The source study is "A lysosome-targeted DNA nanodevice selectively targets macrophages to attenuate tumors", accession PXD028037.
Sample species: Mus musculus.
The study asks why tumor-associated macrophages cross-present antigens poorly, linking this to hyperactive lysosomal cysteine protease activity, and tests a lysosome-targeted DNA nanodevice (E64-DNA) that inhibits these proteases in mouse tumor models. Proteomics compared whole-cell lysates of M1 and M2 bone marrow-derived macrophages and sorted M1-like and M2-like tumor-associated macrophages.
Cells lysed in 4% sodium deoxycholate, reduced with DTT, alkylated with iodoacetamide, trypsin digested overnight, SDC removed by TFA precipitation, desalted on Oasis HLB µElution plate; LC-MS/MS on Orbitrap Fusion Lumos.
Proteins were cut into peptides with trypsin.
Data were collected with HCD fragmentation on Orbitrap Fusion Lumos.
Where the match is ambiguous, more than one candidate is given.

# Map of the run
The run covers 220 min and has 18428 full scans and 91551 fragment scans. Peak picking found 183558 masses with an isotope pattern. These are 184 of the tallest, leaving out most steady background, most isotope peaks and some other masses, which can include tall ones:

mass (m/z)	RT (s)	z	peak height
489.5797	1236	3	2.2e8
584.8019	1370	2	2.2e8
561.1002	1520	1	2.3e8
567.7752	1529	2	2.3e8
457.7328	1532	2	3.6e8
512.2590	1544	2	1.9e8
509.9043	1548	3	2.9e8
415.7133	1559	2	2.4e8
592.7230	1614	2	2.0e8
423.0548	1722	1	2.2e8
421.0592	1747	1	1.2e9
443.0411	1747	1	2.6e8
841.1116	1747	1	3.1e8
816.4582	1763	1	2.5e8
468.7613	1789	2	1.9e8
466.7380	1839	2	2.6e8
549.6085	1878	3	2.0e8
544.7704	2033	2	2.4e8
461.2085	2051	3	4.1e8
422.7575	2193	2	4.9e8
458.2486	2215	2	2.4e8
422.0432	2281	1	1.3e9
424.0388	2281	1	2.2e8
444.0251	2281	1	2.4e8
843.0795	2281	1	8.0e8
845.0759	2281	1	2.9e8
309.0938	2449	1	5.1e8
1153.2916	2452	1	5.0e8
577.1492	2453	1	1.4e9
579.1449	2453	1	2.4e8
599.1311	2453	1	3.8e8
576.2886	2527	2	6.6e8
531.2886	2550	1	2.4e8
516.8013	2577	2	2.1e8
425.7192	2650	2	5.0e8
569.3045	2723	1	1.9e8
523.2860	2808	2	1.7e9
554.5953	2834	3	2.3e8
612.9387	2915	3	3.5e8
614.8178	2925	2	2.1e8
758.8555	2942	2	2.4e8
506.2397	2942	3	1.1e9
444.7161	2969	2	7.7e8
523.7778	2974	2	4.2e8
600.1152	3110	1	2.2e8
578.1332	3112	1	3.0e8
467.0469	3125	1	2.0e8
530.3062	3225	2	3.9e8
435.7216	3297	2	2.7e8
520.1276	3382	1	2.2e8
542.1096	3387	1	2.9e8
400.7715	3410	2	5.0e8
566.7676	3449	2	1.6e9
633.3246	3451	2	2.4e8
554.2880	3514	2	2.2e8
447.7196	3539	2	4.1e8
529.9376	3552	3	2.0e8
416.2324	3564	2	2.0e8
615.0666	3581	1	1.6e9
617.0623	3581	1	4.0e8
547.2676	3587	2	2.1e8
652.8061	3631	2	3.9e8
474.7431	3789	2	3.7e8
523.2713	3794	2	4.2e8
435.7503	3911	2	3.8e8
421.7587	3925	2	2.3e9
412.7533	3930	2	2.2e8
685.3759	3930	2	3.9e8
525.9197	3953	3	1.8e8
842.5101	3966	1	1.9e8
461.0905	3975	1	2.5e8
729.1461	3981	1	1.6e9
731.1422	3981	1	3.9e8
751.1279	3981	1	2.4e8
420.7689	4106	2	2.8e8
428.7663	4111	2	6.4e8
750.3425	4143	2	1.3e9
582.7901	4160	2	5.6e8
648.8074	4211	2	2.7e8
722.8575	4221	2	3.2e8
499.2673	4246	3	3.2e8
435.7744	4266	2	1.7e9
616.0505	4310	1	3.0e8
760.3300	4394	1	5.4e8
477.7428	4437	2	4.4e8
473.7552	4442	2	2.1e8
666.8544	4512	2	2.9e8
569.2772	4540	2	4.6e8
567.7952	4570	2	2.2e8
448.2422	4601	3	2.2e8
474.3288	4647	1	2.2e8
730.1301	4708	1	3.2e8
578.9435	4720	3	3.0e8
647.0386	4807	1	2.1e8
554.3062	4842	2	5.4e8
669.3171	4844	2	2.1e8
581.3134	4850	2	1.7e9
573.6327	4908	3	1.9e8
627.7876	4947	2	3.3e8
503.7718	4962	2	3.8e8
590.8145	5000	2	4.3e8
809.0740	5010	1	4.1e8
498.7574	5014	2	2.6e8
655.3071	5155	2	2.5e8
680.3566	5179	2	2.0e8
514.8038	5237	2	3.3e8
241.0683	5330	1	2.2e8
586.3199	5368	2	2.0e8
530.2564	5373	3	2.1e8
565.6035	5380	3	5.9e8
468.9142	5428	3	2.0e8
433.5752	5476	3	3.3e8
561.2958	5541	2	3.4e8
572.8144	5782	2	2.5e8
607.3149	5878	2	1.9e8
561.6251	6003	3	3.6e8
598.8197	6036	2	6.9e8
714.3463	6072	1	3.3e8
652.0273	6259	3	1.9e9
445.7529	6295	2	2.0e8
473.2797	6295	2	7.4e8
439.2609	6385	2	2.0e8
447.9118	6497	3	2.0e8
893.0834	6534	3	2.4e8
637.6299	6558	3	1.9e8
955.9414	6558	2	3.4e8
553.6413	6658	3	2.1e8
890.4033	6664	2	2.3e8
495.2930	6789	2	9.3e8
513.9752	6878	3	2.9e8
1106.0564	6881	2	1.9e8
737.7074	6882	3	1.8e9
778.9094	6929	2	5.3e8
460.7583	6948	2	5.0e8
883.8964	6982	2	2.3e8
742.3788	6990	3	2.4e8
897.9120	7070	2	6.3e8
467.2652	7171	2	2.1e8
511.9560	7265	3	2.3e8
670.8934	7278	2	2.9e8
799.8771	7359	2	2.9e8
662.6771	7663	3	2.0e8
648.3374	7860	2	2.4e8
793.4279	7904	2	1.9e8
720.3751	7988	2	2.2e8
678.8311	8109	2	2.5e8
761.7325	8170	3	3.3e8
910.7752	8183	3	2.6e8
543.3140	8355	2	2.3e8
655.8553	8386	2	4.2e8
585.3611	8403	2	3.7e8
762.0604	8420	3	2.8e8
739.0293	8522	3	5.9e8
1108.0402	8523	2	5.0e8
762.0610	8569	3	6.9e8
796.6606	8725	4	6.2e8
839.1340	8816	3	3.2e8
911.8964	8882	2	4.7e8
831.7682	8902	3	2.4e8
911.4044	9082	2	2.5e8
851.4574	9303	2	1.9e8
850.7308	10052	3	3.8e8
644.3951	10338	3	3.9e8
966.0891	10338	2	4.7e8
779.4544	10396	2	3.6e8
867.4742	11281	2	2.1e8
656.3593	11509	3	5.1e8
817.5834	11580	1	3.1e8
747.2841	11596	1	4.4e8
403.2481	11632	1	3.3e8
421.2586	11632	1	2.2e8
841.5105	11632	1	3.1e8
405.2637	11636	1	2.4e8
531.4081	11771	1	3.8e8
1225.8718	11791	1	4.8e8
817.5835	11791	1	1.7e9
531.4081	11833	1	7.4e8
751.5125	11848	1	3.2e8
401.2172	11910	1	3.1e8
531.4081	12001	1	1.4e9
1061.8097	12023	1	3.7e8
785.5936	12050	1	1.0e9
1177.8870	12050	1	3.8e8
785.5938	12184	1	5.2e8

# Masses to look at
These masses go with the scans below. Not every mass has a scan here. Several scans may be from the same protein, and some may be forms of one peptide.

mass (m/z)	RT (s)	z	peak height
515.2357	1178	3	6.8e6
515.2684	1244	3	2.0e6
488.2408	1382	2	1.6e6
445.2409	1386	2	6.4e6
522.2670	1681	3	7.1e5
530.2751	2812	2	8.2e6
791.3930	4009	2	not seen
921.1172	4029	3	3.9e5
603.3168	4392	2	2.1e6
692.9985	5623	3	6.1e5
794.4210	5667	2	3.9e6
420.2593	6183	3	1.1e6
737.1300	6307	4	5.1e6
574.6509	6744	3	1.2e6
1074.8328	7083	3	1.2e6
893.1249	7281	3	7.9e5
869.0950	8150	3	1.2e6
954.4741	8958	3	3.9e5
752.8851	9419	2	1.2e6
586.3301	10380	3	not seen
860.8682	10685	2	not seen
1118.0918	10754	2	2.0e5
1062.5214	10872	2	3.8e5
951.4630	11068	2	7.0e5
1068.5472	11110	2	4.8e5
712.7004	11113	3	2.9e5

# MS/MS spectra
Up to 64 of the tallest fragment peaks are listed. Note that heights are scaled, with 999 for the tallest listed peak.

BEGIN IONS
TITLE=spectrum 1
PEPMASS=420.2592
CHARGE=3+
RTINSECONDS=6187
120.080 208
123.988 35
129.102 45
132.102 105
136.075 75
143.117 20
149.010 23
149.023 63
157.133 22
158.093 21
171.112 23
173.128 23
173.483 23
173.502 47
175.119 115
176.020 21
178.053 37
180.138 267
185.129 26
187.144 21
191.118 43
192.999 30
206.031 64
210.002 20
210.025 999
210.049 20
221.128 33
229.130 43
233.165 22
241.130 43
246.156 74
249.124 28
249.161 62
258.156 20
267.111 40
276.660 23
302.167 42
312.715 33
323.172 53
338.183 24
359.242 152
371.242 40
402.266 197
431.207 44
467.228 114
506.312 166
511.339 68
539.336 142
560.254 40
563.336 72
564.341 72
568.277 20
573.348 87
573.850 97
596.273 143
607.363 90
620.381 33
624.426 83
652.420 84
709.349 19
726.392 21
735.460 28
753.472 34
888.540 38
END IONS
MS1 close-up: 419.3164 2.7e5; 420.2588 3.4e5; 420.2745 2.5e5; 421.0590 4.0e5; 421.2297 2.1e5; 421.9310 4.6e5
Peaks accounted for: y1 +R (175.119); y2 +A (246.156); y3 +L (359.242); y4 +F (506.312); y5 +T (607.363); y8 +PAL (888.540); y10^2 +TR (573.348); b3 +ITR (371.242); b5 +PA (539.336); b6 +L (652.420); b7 +T (753.472); y1-NH3 (158.093); y2-NH3 (229.130); y10-H2O^2 (564.341); b7-H2O (735.460); a2 (187.144); a5 (511.339); a6 (624.426); imm. F (120.080); y10^2 M+1 (573.850)
Proposed peptide: ITRPALTFLAR (secure, 99%)

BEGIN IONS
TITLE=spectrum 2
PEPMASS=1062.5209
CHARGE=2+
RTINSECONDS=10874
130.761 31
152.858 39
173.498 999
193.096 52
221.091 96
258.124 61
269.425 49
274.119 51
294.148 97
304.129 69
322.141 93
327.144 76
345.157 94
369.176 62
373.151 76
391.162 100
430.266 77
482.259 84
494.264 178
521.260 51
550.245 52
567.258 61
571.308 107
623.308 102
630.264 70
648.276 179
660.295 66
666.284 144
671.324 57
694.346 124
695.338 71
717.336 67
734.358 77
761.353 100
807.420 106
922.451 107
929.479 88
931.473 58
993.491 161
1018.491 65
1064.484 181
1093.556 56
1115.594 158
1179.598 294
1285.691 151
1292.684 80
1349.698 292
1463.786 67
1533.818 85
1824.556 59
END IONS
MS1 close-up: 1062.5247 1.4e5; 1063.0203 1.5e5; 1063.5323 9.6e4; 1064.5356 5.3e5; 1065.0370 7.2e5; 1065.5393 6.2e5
Peaks accounted for: no ion series assigned
Proposed peptide: no peptide assigned

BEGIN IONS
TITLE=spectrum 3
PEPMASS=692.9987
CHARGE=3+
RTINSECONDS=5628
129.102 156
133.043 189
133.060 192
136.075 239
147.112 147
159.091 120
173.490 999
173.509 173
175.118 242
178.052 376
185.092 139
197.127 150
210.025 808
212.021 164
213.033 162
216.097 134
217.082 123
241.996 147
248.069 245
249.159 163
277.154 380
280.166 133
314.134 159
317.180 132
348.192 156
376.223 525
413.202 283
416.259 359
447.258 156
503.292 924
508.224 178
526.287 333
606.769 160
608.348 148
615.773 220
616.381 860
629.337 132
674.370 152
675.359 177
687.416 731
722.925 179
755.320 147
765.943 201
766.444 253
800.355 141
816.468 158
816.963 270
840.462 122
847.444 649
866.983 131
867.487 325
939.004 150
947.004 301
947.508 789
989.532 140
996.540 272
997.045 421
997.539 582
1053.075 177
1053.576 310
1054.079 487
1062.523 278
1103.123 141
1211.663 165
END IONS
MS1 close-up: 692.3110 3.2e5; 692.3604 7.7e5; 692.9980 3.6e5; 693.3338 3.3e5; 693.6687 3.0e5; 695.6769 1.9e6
Peaks accounted for: y1 +R (175.118); y4 +GLA (416.259); y5 +S (503.292); y6 +L (616.381); y7 +A (687.416); y8 +C[Carbamidomethyl] (847.444); y10 +NT (1062.523); b2 +VP (197.127); b5 +TVE (526.287); b7 +C[Carbamidomethyl]N (800.355); b3-H2O (280.166); imm. C(cam) (133.043)
Proposed peptide: VPTVEC[Carbamidomethyl]NNTNTC[Carbamidomethyl]ALSGLAR (secure, 99%)

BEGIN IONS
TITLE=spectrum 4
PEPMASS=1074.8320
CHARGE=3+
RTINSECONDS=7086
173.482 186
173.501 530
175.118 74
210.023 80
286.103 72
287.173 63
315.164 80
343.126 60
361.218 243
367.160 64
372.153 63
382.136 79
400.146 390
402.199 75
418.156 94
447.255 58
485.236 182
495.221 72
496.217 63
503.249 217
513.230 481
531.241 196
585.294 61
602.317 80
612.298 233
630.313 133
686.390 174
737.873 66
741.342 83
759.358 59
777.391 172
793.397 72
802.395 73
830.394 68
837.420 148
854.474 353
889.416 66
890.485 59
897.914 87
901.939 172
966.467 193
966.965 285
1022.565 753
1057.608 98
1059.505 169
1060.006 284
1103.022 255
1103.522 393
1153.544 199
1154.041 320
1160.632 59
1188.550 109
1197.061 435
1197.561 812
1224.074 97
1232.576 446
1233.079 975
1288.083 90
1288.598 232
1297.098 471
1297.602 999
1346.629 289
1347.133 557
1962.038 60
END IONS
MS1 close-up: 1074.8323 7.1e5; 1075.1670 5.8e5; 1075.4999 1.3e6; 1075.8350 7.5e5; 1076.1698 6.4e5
Peaks accounted for: y1 +R (175.118); y3 +VS (361.218); y6 +PLD (686.390); y8 +PA (854.474); y10 +PA (1022.565); y14^2 (737.873); y16^2 +AQ (837.420); y17^2 +E (901.939); y18^2 +E (966.467); y19^2 +W (1059.505); y20^2 +S (1103.022); y21^2 +T (1153.544); y22^2 +S (1197.061); y23^2 +A (1232.576); y24^2 +E (1297.098); y25^2 +V (1346.629); b5 (418.156); b6 +L (531.241); b7 +V (630.313); b8 +E (759.358); b9 +A (830.394); y15-NH3^2 (793.397); y22-NH3^2 (1188.550); y23-NH3^2 (1224.074); y24-H2O^2 (1288.083); y24-NH3^2 (1288.598); b3-H2O (286.103); b4-H2O (343.126); b5-H2O (400.146); b6-H2O (513.230); b7-H2O (612.298); b8-H2O (741.342); a6 (503.249); a7 (602.317); a9 (802.395); y18^2 M+1 (966.965); y19^2 M+1 (1060.006); y20^2 M+1 (1103.522); y21^2 M+1 (1154.041); y22^2 M+1 (1197.561); y23^2 M+1 (1233.079); y24^2 M+1 (1297.602); y25^2 M+1 (1347.133)
Proposed peptide: ESSGGLVEASTSWEEAQGEEHPAPAPLDVSR (secure, 99%)

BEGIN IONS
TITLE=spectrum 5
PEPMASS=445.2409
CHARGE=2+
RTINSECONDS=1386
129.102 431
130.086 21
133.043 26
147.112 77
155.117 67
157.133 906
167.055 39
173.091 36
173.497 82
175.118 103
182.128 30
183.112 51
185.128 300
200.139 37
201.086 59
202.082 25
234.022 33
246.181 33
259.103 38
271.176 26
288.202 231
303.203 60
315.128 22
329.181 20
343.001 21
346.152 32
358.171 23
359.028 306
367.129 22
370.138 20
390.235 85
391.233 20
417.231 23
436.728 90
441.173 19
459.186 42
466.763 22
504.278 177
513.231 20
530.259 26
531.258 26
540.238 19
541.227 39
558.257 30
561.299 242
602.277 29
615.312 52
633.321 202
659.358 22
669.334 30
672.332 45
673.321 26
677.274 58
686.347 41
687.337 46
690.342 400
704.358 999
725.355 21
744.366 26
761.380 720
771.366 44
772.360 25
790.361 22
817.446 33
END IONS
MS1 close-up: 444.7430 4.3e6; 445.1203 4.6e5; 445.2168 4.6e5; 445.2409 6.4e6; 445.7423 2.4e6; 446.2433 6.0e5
Peaks accounted for: y1 +R (175.118); y2 +L (288.202); y5 +SEG (561.299); y6 +E (690.342); y7 +A (761.380); b2 +KA (200.139); b3 +E (329.181); b6 +SEG (602.277); y2-NH3 (271.176); y6-H2O (672.332); b2-H2O (182.128); b2-NH3 (183.112); precursor-NH3^2 (436.728)
Proposed peptide: KAESEGLR (secure, 98%)
Likely co-fragmented peptide: ALAENSGVK/2 at m/z 444.74, with y1 (147.112); b2 (185.128); y2 (246.181); y3 (303.203); y4 (390.235); y5 (504.278); y6 (633.321); y7 (704.358)

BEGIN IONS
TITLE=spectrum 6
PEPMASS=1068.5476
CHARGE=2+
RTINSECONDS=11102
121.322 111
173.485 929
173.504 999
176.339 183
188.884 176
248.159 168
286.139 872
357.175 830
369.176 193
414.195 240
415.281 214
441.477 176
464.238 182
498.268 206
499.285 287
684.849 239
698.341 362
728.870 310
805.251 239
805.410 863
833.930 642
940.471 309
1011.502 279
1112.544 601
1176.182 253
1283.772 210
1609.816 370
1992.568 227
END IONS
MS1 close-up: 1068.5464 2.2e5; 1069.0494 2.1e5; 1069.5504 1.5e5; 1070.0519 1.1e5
Peaks accounted for: y2 +TK (248.159); y4 +TD (464.238); y6 +YA (698.341); y8 +LE (940.471); y9 +A (1011.502); y10 +T (1112.544); y15 (1609.816); y15^2 (805.410); y16^2 +G (833.930); b3 +DGL (286.139); b4 +A (357.175)
Proposed peptide: DGLALGPGPFVTALEYATDTK (secure, 99%)

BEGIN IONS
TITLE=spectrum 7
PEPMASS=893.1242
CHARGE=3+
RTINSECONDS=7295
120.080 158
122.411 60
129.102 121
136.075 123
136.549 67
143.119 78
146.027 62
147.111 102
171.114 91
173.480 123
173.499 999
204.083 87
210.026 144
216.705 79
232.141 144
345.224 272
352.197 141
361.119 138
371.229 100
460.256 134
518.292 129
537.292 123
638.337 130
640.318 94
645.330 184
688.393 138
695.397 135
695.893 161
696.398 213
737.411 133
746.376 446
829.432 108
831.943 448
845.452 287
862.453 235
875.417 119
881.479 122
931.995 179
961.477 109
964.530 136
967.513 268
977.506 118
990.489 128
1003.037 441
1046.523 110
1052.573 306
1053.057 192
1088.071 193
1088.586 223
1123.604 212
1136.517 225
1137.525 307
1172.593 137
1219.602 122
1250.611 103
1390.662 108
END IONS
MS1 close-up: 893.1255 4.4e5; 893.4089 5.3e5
Peaks accounted for: y6 (696.398); y17^2 (831.943); y18^2 +V (881.479); y19^2 +T (931.995); y20^2 +A (967.513); y21^2 +A (1003.037); y22^2 +V (1052.573); y23^2 +A (1088.071); y24^2 +A (1123.604); b3 +C[Carbamidomethyl]AE (361.119); y15-NH3^2 (746.376); a2 (204.083)
Proposed peptide: C[Carbamidomethyl]AEAAAVAATVPGSGVGDAGLRPPMVPR (probable, 90%)

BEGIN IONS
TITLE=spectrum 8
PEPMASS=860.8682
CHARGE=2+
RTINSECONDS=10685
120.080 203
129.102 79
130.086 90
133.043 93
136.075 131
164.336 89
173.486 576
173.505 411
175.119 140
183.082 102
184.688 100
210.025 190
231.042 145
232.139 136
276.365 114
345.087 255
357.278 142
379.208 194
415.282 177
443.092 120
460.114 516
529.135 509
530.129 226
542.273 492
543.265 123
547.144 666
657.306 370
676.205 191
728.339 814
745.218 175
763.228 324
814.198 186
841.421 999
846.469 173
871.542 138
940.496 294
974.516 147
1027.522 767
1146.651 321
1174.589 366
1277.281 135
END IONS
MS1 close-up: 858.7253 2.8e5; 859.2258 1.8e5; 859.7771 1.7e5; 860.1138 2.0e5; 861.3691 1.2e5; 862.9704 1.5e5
Peaks accounted for: y1 +R (175.119); y2 +G (232.139); y3 +F (379.208); y4 +Y (542.273); y5 +D (657.306); y6 +A (728.339); y7 +I (841.421); y8 +V (940.496); y9 +S (1027.522); y10 +F (1174.589); b2 +C[Pyro-carbamidomethyl]S (231.042); b3 +N (345.087); b4 +D (460.114); b5 +S (547.144); b4-NH3 (443.092); b5-H2O (529.135); b6-H2O (676.205); b7-H2O (763.228); imm. F (120.080); imm. Y (136.075)
Proposed peptide: C[Pyro-carbamidomethyl]SNDSFSVIADYFGR (favoured, 75%) or none of these (outside chance, 25%)

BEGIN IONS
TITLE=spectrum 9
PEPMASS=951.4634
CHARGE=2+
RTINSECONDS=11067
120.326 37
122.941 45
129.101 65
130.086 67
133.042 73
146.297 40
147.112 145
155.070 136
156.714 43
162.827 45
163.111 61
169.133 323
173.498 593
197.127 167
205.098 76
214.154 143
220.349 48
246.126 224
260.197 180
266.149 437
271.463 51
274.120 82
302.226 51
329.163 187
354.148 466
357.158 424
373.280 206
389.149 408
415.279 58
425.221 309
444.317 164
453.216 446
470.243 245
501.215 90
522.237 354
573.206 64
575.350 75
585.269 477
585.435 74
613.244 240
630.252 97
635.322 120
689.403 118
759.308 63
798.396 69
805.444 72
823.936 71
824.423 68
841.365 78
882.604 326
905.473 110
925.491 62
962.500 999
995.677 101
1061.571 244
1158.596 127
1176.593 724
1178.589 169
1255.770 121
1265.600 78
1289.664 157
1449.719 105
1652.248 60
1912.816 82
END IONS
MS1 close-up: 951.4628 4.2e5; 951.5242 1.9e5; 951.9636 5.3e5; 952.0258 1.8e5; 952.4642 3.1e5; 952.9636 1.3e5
Peaks accounted for: y1 +K (147.112); y2 +L (260.197); y3 +L (373.280); y4 +A (444.317); y5 +M (575.350); y6 +N (689.403); y8 +TD (905.473); y9 +G (962.500); y10 +V (1061.571); y11 +D (1176.593); y12 +I (1289.664); y13 +C[Carbamidomethyl] (1449.719); b3 +C[Pyro-carbamidomethyl]LP (354.148); b4 +V (453.216); b5 +C[Carbamidomethyl] (613.244); b7 +ID (841.365); y1-H2O (129.101); y1-NH3 (130.086); y11-H2O (1158.596); a4 (425.221); int PVC[Carbamidomethyl] (357.158); int C[Carbamidomethyl]ID (389.149); int LPVC[Carbamidomethyl] (470.243); int PVC[Carbamidomethyl]ID (585.269); imm. C(cam) (133.042)
Proposed peptide: C[Pyro-carbamidomethyl]LPVC[Carbamidomethyl]IDVGTDNMALLK (favoured, 70%) or none of these (outside chance, 30%)

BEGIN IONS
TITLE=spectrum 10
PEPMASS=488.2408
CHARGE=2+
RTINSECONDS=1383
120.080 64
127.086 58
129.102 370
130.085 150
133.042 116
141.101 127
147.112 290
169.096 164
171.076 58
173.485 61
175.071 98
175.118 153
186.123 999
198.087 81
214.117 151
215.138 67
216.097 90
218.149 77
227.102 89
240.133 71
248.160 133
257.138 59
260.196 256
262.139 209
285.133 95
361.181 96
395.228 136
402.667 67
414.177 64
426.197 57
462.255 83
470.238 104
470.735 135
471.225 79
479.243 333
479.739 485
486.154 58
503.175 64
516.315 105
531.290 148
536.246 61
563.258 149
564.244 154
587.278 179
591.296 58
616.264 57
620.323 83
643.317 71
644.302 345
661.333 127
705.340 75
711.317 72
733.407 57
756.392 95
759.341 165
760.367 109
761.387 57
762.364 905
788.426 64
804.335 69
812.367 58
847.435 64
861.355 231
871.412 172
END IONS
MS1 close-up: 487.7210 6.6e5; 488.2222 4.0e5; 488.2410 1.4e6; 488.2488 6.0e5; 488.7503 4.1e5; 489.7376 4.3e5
Peaks accounted for: y1 +K (147.112); y2 +I (260.196); y4 +SD (462.255); y5 +E (591.296); y6 +N (705.340); y7 +G (762.364); b2 +NV (214.117); y1-H2O (129.102); y1-NH3 (130.085); a2 (186.123)
Proposed peptide: NVGNESDIK (secure, 99%)
Likely co-fragmented peptide: LGC[Carbamidomethyl]GPEGER/2 at m/z 487.72, with y1 (175.118); y3 (361.181); y5 (587.278); y6 (644.302); y8 (861.355)

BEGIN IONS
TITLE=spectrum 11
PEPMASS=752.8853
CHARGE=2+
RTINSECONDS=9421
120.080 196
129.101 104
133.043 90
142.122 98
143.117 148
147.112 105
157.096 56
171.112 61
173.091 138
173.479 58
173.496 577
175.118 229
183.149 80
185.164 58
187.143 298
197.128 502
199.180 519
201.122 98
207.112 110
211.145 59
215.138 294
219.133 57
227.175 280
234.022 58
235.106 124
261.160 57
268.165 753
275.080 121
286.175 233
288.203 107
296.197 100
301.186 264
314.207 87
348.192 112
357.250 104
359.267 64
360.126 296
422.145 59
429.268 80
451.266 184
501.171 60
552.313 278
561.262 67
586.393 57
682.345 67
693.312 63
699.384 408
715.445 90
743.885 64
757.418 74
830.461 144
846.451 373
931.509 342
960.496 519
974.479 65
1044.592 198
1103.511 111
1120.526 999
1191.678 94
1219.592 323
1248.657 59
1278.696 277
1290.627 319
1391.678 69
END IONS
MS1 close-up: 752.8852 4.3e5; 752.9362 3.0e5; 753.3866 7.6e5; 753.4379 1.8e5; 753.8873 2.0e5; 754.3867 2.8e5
Peaks accounted for: y1 +R (175.118); y2 +I (288.203); y3 +Y (451.266); y4 +T (552.313); y5 +F (699.384); y6 +F (846.451); y7 +N (960.496); y8 +C[Carbamidomethyl] (1120.526); y9 +V (1219.592); y10 +A (1290.627); y11 +T (1391.678); b2 +IT (215.138); b3 +A (286.175); b2-H2O (197.128); b3-H2O (268.165); a2 (187.143); precursor-H2O^2 (743.885); int AV-CO (143.117); int AV (171.112); int TA (173.091); int C[Carbamidomethyl]N (275.080); imm. F (120.080); imm. C(cam) (133.043)
Proposed peptide: ITAVC[Carbamidomethyl]NFFTYIR (secure, 99%)

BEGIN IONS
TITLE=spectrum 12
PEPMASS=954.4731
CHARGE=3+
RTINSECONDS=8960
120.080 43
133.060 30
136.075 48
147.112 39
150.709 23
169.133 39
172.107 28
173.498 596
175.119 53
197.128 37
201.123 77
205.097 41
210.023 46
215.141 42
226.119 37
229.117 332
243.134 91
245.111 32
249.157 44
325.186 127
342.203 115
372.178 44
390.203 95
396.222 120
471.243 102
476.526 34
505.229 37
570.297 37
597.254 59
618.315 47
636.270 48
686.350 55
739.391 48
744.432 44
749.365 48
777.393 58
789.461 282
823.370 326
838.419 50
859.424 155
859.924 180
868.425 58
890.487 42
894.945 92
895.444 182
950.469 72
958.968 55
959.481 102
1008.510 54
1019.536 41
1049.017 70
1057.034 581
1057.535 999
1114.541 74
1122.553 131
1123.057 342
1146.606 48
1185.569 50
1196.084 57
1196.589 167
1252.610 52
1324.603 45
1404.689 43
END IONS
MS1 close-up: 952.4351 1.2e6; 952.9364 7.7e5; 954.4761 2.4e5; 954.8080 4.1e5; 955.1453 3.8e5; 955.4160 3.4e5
Peaks accounted for: y1 +R (175.119); y7 (789.461); y10 +KND (1146.606); y12 +EE (1404.689); y15^2 +PSE (859.424); y16^2 +A (894.945); y17^2 +Q (958.968); y18^2 +V (1008.510); y19^2 +P (1057.034); y20^2 +M (1122.553); y21^2 +F (1196.084); b2 +VE (229.117); b3 +I (342.203); b4 +E (471.243); b5 +F (618.315); b6 +M (749.365); y17-NH3^2 (950.469); a2 (201.123); int PVQ (325.186); int EIE (372.178); int IEF (390.203); int PVQA (396.222); imm. F (120.080); y15^2 M+1 (859.924); y16^2 M+1 (895.444); y19^2 M+1 (1057.535); y20^2 M+1 (1123.057)
Proposed peptide: VEIEFMPVQAPSEEEKNDPVLFASR (secure, 99%)

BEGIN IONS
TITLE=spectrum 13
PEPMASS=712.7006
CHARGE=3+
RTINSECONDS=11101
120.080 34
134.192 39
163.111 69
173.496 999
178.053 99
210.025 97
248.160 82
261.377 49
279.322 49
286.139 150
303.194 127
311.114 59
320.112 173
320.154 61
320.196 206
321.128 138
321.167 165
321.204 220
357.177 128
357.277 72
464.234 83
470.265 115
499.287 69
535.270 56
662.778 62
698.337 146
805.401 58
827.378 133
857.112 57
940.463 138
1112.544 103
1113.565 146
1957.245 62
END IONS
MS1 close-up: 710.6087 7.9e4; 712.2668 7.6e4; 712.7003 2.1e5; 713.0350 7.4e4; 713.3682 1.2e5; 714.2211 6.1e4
The same neutral mass as scan 6, in a different charge state and at about the same time. Shared peaks include scan 6's b3, b4, y2, y4, y6, y8, y10 and y15^2.
Peaks accounted for: y2 +TK (248.160); y4 +TD (464.234); y5 +A (535.270); y6 +Y (698.337); y7 +E (827.378); y8 +L (940.463); y10 +TA (1112.544); y15^2 (805.401); b3 +DGL (286.139); b4 +A (357.177); b5 +L (470.265); imm. F (120.080)
Proposed peptide: DGLALGPGPFVTALEYATDTK (secure, 99%)

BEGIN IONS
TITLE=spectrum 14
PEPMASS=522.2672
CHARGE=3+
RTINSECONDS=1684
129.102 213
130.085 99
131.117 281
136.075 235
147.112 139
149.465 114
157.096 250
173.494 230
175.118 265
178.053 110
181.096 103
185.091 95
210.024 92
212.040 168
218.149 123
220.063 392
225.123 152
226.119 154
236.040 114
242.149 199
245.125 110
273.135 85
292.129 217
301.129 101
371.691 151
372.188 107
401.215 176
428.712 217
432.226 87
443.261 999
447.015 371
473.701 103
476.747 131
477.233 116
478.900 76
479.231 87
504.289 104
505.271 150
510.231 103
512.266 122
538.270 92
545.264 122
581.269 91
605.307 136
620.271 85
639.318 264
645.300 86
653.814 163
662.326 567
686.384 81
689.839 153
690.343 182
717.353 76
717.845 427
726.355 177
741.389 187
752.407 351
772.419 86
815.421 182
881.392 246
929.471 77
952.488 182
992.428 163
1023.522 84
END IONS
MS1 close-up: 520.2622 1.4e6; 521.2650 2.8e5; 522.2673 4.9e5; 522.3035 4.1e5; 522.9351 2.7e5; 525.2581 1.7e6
Peaks accounted for: y1 +K (147.112); y2 +A (218.149); y4 +PQ (443.261); y6 +KD (686.384); y7 +E (815.421); y8 +H (952.488); y8^2 (476.747); y9 +A (1023.522); y9^2 (512.266); y10^2 +W (605.307); y11^2 +N (662.326); y12^2 +Q (726.355); b2 +LQ (242.149); y1-H2O (129.102); y1-NH3 (130.085); y11-NH3^2 (653.814); y12-H2O^2 (717.353); y12-NH3^2 (717.845); b2-NH3 (225.123); int HEKD (510.231)
Proposed peptide: LQNWAHEKDPQAK (secure, 99%)

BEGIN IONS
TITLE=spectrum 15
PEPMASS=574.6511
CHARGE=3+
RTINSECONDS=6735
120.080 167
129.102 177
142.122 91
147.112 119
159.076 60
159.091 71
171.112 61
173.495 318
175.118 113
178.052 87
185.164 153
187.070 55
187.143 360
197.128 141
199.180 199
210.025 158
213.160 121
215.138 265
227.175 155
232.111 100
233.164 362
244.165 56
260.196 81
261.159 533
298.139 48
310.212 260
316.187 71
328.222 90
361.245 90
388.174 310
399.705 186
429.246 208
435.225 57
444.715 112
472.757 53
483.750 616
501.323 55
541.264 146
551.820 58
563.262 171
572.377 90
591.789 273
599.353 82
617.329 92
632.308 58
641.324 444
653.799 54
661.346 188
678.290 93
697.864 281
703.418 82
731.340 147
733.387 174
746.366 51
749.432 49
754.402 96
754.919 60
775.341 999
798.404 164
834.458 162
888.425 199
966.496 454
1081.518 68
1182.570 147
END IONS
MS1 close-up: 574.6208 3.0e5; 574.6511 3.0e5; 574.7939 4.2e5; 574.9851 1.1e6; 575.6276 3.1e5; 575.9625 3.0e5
Peaks accounted for: y1 +R (175.118); y5 (661.346); y6 +H (798.404); y6^2 (399.705); y7^2 +A (435.225); y8 +P (966.496); y8^2 (483.750); y9 +D (1081.518); y9^2 (541.264); y10 +T (1182.570); y10^2 (591.789); y11^2 +V (641.324); y12^2 +I (697.864); y13^2 +I (754.402); b2 +LT (215.138); b3 +I (328.222); y11-H2O^2 (632.308); b2-H2O (197.128); b3-H2O (310.212); a2 (187.143); int IV-CO (185.164); int II-CO (199.180); int IV (213.160); int II (227.175)
Proposed peptide: LTIIVTDPAHC[Carbamidomethyl]NVLR (secure, 99%)

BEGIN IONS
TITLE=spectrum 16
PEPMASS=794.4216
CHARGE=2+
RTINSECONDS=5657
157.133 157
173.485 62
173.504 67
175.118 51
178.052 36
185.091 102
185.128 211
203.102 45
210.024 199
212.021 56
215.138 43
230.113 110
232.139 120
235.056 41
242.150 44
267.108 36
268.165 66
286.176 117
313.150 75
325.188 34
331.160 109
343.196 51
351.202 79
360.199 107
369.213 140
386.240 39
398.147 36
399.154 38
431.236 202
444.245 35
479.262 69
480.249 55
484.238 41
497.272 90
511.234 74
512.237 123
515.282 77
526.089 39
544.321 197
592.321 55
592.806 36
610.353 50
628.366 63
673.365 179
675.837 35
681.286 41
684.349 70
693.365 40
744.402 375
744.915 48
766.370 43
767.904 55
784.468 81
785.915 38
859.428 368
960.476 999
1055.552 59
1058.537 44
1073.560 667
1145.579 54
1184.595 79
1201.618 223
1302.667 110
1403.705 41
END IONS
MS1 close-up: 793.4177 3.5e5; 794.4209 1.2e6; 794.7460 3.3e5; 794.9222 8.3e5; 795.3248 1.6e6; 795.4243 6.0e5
Peaks accounted for: y1 +R (175.118); y2 +G (232.139); y3 +Q (360.199); y4 +A (431.236); y5 +L (544.321); y6 +E (673.365); y7 +A (744.402); y8 +D (859.428); y9 +T (960.476); y10 +L (1073.560); y11 +Q (1201.618); y12 +T (1302.667); y13 +T (1403.705); b2 +AL (185.128); b3 +T (286.176); b5 +TQ (515.282); b6 +L (628.366); y10-H2O (1055.552); y11-NH3 (1184.595); y11-NH3^2 (592.806); b3-H2O (268.165); b4-H2O (369.213); b5-H2O (497.272); b6-H2O (610.353); a2 (157.133); precursor-NH3^2 (785.915); int TT-H2O (185.091); int TT (203.102); int LT (215.138); int TQ (230.113); int QL (242.150); int TTQ-H2O (313.150); int TQL-H2O (325.188); int TTQ (331.160); int TQL (343.196); int LTTQ (444.245)
Proposed peptide: ALTTQLTDAELAQGR (secure, 99%)

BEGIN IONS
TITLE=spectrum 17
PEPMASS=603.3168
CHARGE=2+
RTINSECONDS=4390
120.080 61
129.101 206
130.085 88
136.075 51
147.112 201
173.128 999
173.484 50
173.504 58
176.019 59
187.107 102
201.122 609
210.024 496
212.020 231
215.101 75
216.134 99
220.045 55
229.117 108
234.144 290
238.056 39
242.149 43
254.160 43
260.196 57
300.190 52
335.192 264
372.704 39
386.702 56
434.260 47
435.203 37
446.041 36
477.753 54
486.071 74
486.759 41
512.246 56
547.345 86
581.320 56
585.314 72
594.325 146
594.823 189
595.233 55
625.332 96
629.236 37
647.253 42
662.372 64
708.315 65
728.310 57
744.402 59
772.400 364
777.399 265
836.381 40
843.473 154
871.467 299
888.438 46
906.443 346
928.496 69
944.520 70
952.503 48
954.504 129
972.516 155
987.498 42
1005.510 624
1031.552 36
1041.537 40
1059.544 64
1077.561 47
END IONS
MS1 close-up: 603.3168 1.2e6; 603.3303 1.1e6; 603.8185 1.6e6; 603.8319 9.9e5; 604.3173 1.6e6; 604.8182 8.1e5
Peaks accounted for: y1 +K (147.112); y2 +I (260.196); y5 +SSL (547.345); y6 +D (662.372); y7 +D (777.399); y8 +E (906.443); y9 +V (1005.510); b2 +TV (201.122); b3 +V (300.190); y1-H2O (129.101); y1-NH3 (130.085); y8-H2O (888.438); y9-H2O (987.498); b7-H2O (728.310); a2 (173.128); int VE (229.117)
Proposed peptide: TVVEDDSSLIK (secure, 99%)

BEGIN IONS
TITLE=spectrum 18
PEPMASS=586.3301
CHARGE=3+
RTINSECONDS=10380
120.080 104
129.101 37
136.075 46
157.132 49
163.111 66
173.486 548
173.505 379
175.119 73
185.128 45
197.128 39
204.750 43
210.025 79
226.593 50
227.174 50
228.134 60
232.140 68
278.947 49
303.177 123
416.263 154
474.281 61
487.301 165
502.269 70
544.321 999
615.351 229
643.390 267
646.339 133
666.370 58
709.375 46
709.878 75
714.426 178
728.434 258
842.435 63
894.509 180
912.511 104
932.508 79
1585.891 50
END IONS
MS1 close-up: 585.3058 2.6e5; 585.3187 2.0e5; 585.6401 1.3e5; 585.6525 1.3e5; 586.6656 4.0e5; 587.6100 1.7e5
Peaks accounted for: y1 +R (175.119); y2 +G (232.140); y3 +A (303.177); y4 +I (416.263); y5 +A (487.301); y6 +G (544.321); y7 +V (643.390); y8 +A (714.426); y10 +SM (932.508); b6 (615.351); b7 +I (728.434); b9 +PS (912.511); b9-H2O (894.509); int AI-CO (157.132); int AI (185.128); int AVG (228.134); int PSGLF (502.269); imm. F (120.080)
Proposed peptide: IPSGLFIPSMAVGAIAGR (secure, 99%)

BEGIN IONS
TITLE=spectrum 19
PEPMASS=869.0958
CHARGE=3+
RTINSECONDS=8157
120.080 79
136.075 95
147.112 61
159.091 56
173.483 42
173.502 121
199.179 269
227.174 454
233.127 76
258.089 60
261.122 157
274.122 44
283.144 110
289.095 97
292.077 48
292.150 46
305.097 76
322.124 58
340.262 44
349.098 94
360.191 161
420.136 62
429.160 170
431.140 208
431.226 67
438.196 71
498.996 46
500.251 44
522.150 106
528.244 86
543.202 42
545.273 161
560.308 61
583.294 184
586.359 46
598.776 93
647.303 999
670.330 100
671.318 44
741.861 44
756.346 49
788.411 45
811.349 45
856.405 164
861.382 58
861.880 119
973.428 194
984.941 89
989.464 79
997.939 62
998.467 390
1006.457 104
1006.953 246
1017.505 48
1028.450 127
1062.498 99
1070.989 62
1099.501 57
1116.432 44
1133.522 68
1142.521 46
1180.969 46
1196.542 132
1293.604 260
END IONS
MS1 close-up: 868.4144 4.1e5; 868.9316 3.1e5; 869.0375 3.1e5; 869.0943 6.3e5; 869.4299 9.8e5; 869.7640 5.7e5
Peaks accounted for: y5 (583.294); y5^2 (292.150); y6 +S (670.330); y7 +W (856.405); y9 +GD (1028.450); y10 +A (1099.501); y11 +P (1196.542); y11^2 (598.776); y12 +P (1293.604); y12^2 (647.303); y16^2 (861.382); y21^2 (1133.522); b2 +LL (227.174); b3 +L (340.262); y5-H2O^2 (283.144); a2 (199.179); int PY-CO (233.127); int PY (261.122); int PYV (360.191); int PDTD (429.160); int PYVA (431.226); int PPAGD (438.196); int PYVAN (545.273); imm. Y (136.075); imm. W (159.091); y16^2 M+1 (861.880)
Proposed peptide: LLLPYVANPDTDPPAGDWSPHSSR (probable, 90%)

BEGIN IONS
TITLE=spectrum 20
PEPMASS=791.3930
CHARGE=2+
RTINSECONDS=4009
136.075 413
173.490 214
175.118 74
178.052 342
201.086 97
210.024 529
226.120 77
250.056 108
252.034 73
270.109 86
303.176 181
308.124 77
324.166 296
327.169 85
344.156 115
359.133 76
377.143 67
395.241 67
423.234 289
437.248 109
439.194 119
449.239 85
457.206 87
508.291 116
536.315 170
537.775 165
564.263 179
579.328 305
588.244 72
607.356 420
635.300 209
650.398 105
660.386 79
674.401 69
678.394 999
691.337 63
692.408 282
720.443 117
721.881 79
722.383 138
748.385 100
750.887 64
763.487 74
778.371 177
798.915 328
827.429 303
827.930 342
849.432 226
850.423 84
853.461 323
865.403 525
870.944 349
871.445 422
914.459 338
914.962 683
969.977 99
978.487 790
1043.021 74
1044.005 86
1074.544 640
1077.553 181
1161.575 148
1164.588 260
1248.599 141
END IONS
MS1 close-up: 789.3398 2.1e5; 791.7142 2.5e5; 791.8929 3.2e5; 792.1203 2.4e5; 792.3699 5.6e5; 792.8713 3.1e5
Peaks accounted for: y4 (449.239); y5 +D (564.263); y6 +A (635.300); y7 +L (748.385); y8 +T (849.432); y10 +PQ (1074.544); y10^2 (537.775); y11 +S (1161.575); y12 +S (1248.599); imm. Y (136.075)
Proposed peptide: IGYSSPQTLADQSSK (secure, 99%)
Likely co-fragmented peptide: SGSGMSVISSSSVDQR/2 at m/z 792.37, with y1 (175.118); y2 (303.176); y6 (691.337); y7 (778.371); y8 (865.403); y9 (978.487); y10 (1077.553); y11 (1164.588)

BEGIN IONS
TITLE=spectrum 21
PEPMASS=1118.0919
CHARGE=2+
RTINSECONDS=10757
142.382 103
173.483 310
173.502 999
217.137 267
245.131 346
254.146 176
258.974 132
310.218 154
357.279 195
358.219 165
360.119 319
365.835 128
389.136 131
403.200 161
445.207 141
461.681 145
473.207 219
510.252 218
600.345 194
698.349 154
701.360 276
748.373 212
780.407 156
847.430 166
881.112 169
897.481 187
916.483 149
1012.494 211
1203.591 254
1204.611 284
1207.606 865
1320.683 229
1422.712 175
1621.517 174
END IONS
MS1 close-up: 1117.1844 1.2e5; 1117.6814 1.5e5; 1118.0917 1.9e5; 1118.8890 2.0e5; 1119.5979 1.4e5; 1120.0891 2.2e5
Peaks accounted for: y4 (510.252); y11 (1207.606); y12 +L (1320.683); b2 +LM (245.131); b3 +I (358.219); b7 (701.360); b9-H2O (897.481); a2 (217.137); int MISA (403.200)
Proposed peptide: LMISAGQLTLPMEAGLVEFSK (probable, 90%)

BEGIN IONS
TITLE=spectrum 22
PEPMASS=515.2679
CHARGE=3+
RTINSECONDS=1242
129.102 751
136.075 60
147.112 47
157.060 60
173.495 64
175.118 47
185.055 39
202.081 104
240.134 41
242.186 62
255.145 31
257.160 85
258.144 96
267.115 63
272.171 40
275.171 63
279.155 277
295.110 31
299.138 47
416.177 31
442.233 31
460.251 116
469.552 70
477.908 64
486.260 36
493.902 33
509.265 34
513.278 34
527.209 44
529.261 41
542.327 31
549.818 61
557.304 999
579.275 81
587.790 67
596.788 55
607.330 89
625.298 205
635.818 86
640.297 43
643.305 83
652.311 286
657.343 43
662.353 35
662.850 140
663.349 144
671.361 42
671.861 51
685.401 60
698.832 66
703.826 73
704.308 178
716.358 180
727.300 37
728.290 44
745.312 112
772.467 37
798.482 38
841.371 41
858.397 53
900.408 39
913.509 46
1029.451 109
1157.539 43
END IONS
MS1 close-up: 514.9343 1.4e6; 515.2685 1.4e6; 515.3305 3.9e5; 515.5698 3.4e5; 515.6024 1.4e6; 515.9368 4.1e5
Peaks accounted for: no ion series assigned
Proposed peptide: not identified

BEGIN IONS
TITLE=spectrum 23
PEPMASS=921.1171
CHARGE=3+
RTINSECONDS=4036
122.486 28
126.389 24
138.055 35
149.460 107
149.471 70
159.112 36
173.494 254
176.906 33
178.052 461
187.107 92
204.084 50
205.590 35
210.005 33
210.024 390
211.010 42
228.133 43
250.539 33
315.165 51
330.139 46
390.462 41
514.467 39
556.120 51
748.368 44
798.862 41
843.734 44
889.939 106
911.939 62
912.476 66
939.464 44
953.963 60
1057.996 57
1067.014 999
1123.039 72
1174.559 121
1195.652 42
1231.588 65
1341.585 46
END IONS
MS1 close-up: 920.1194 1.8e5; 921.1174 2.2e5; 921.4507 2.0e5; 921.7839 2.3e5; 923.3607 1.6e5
Peaks accounted for: y17^2 (889.939); y18^2 +Q (953.963); y20^2 +PE (1067.014); y22^2 +SQ (1174.559); y23^2 +N (1231.588); b2 +SV (187.107); y20-H2O^2 (1057.996); a2 (159.112); int LNS (315.165); int NSQ (330.139)
Proposed peptide: SVLNSQPEQTNAGEVASSQSSTDLRR (uncertain, 60%) or none of these (uncertain, 40%)

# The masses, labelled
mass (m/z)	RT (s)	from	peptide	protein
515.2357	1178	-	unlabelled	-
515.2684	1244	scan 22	unlabelled	-
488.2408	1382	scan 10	NVGNESDIK	Rnasel
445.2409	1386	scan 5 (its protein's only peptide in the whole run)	KAESEGLR	AID (rests on one peptide)
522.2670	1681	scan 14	LQNWAHEKDPQAK	Vps11
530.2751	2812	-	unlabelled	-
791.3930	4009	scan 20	IGYSSPQTLADQSSK	Acsl3
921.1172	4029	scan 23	SVLNSQPEQTNAGEVASSQSSTDLRR (uncertain)	Nsd3, if the peptide is right
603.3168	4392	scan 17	TVVEDDSSLIK	Rnasel
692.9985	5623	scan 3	VPTVEC[Carbamidomethyl]NNTNTC[Carbamidomethyl]ALSGLAR	Rab3il1
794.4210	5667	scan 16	ALTTQLTDAELAQGR	Me2
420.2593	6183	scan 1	ITRPALTFLAR	Lpcat2
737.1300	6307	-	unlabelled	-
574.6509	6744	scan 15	LTIIVTDPAHC[Carbamidomethyl]NVLR	Rpp30
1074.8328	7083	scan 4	ESSGGLVEASTSWEEAQGEEHPAPAPLDVSR	Rab3il1
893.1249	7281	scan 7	C[Carbamidomethyl]AEAAAVAATVPGSGVGDAGLRPPMVPR	Lpcat2
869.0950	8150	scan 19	LLLPYVANPDTDPPAGDWSPHSSR	Rnasel
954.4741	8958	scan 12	VEIEFMPVQAPSEEEKNDPVLFASR	Lpcat2
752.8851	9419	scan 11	ITAVC[Carbamidomethyl]NFFTYIR	Rab3il1
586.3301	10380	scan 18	IPSGLFIPSMAVGAIAGR	Clcn5
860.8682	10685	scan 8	C[Pyro-carbamidomethyl]SNDSFSVIADYFGR (uncertain)	Vps11, if the peptide is right
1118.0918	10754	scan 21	LMISAGQLTLPMEAGLVEFSK	Lpcat2
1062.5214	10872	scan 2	unlabelled	-
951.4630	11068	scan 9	C[Pyro-carbamidomethyl]LPVC[Carbamidomethyl]IDVGTDNMALLK (uncertain)	Me2, if the peptide is right
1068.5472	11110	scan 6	DGLALGPGPFVTALEYATDTK	Hdhd2
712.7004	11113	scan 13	DGLALGPGPFVTALEYATDTK	Hdhd2

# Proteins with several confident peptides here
- Scans 1, 7, 12 and 21: 4 peptides of Lysophosphatidylcholine acyltransferase 2 (Lpcat2, Q8BYI6). These scans cover residues 4-31, 106-116, 281-305 and 328-348 of its 544 residues.
- Scans 3, 4 and 11: 3 peptides of Guanine nucleotide exchange factor for Rab-3A (Rab3il1, Q8VDV3). These scans cover residues 34-64, 292-310 and 335-346 of its 383 residues.
- Scans 10, 17 and 19: 3 peptides of 2-5A-dependent ribonuclease (Rnasel, Q05921). These scans cover residues 21-31, 318-341 and 596-604 of its 735 residues.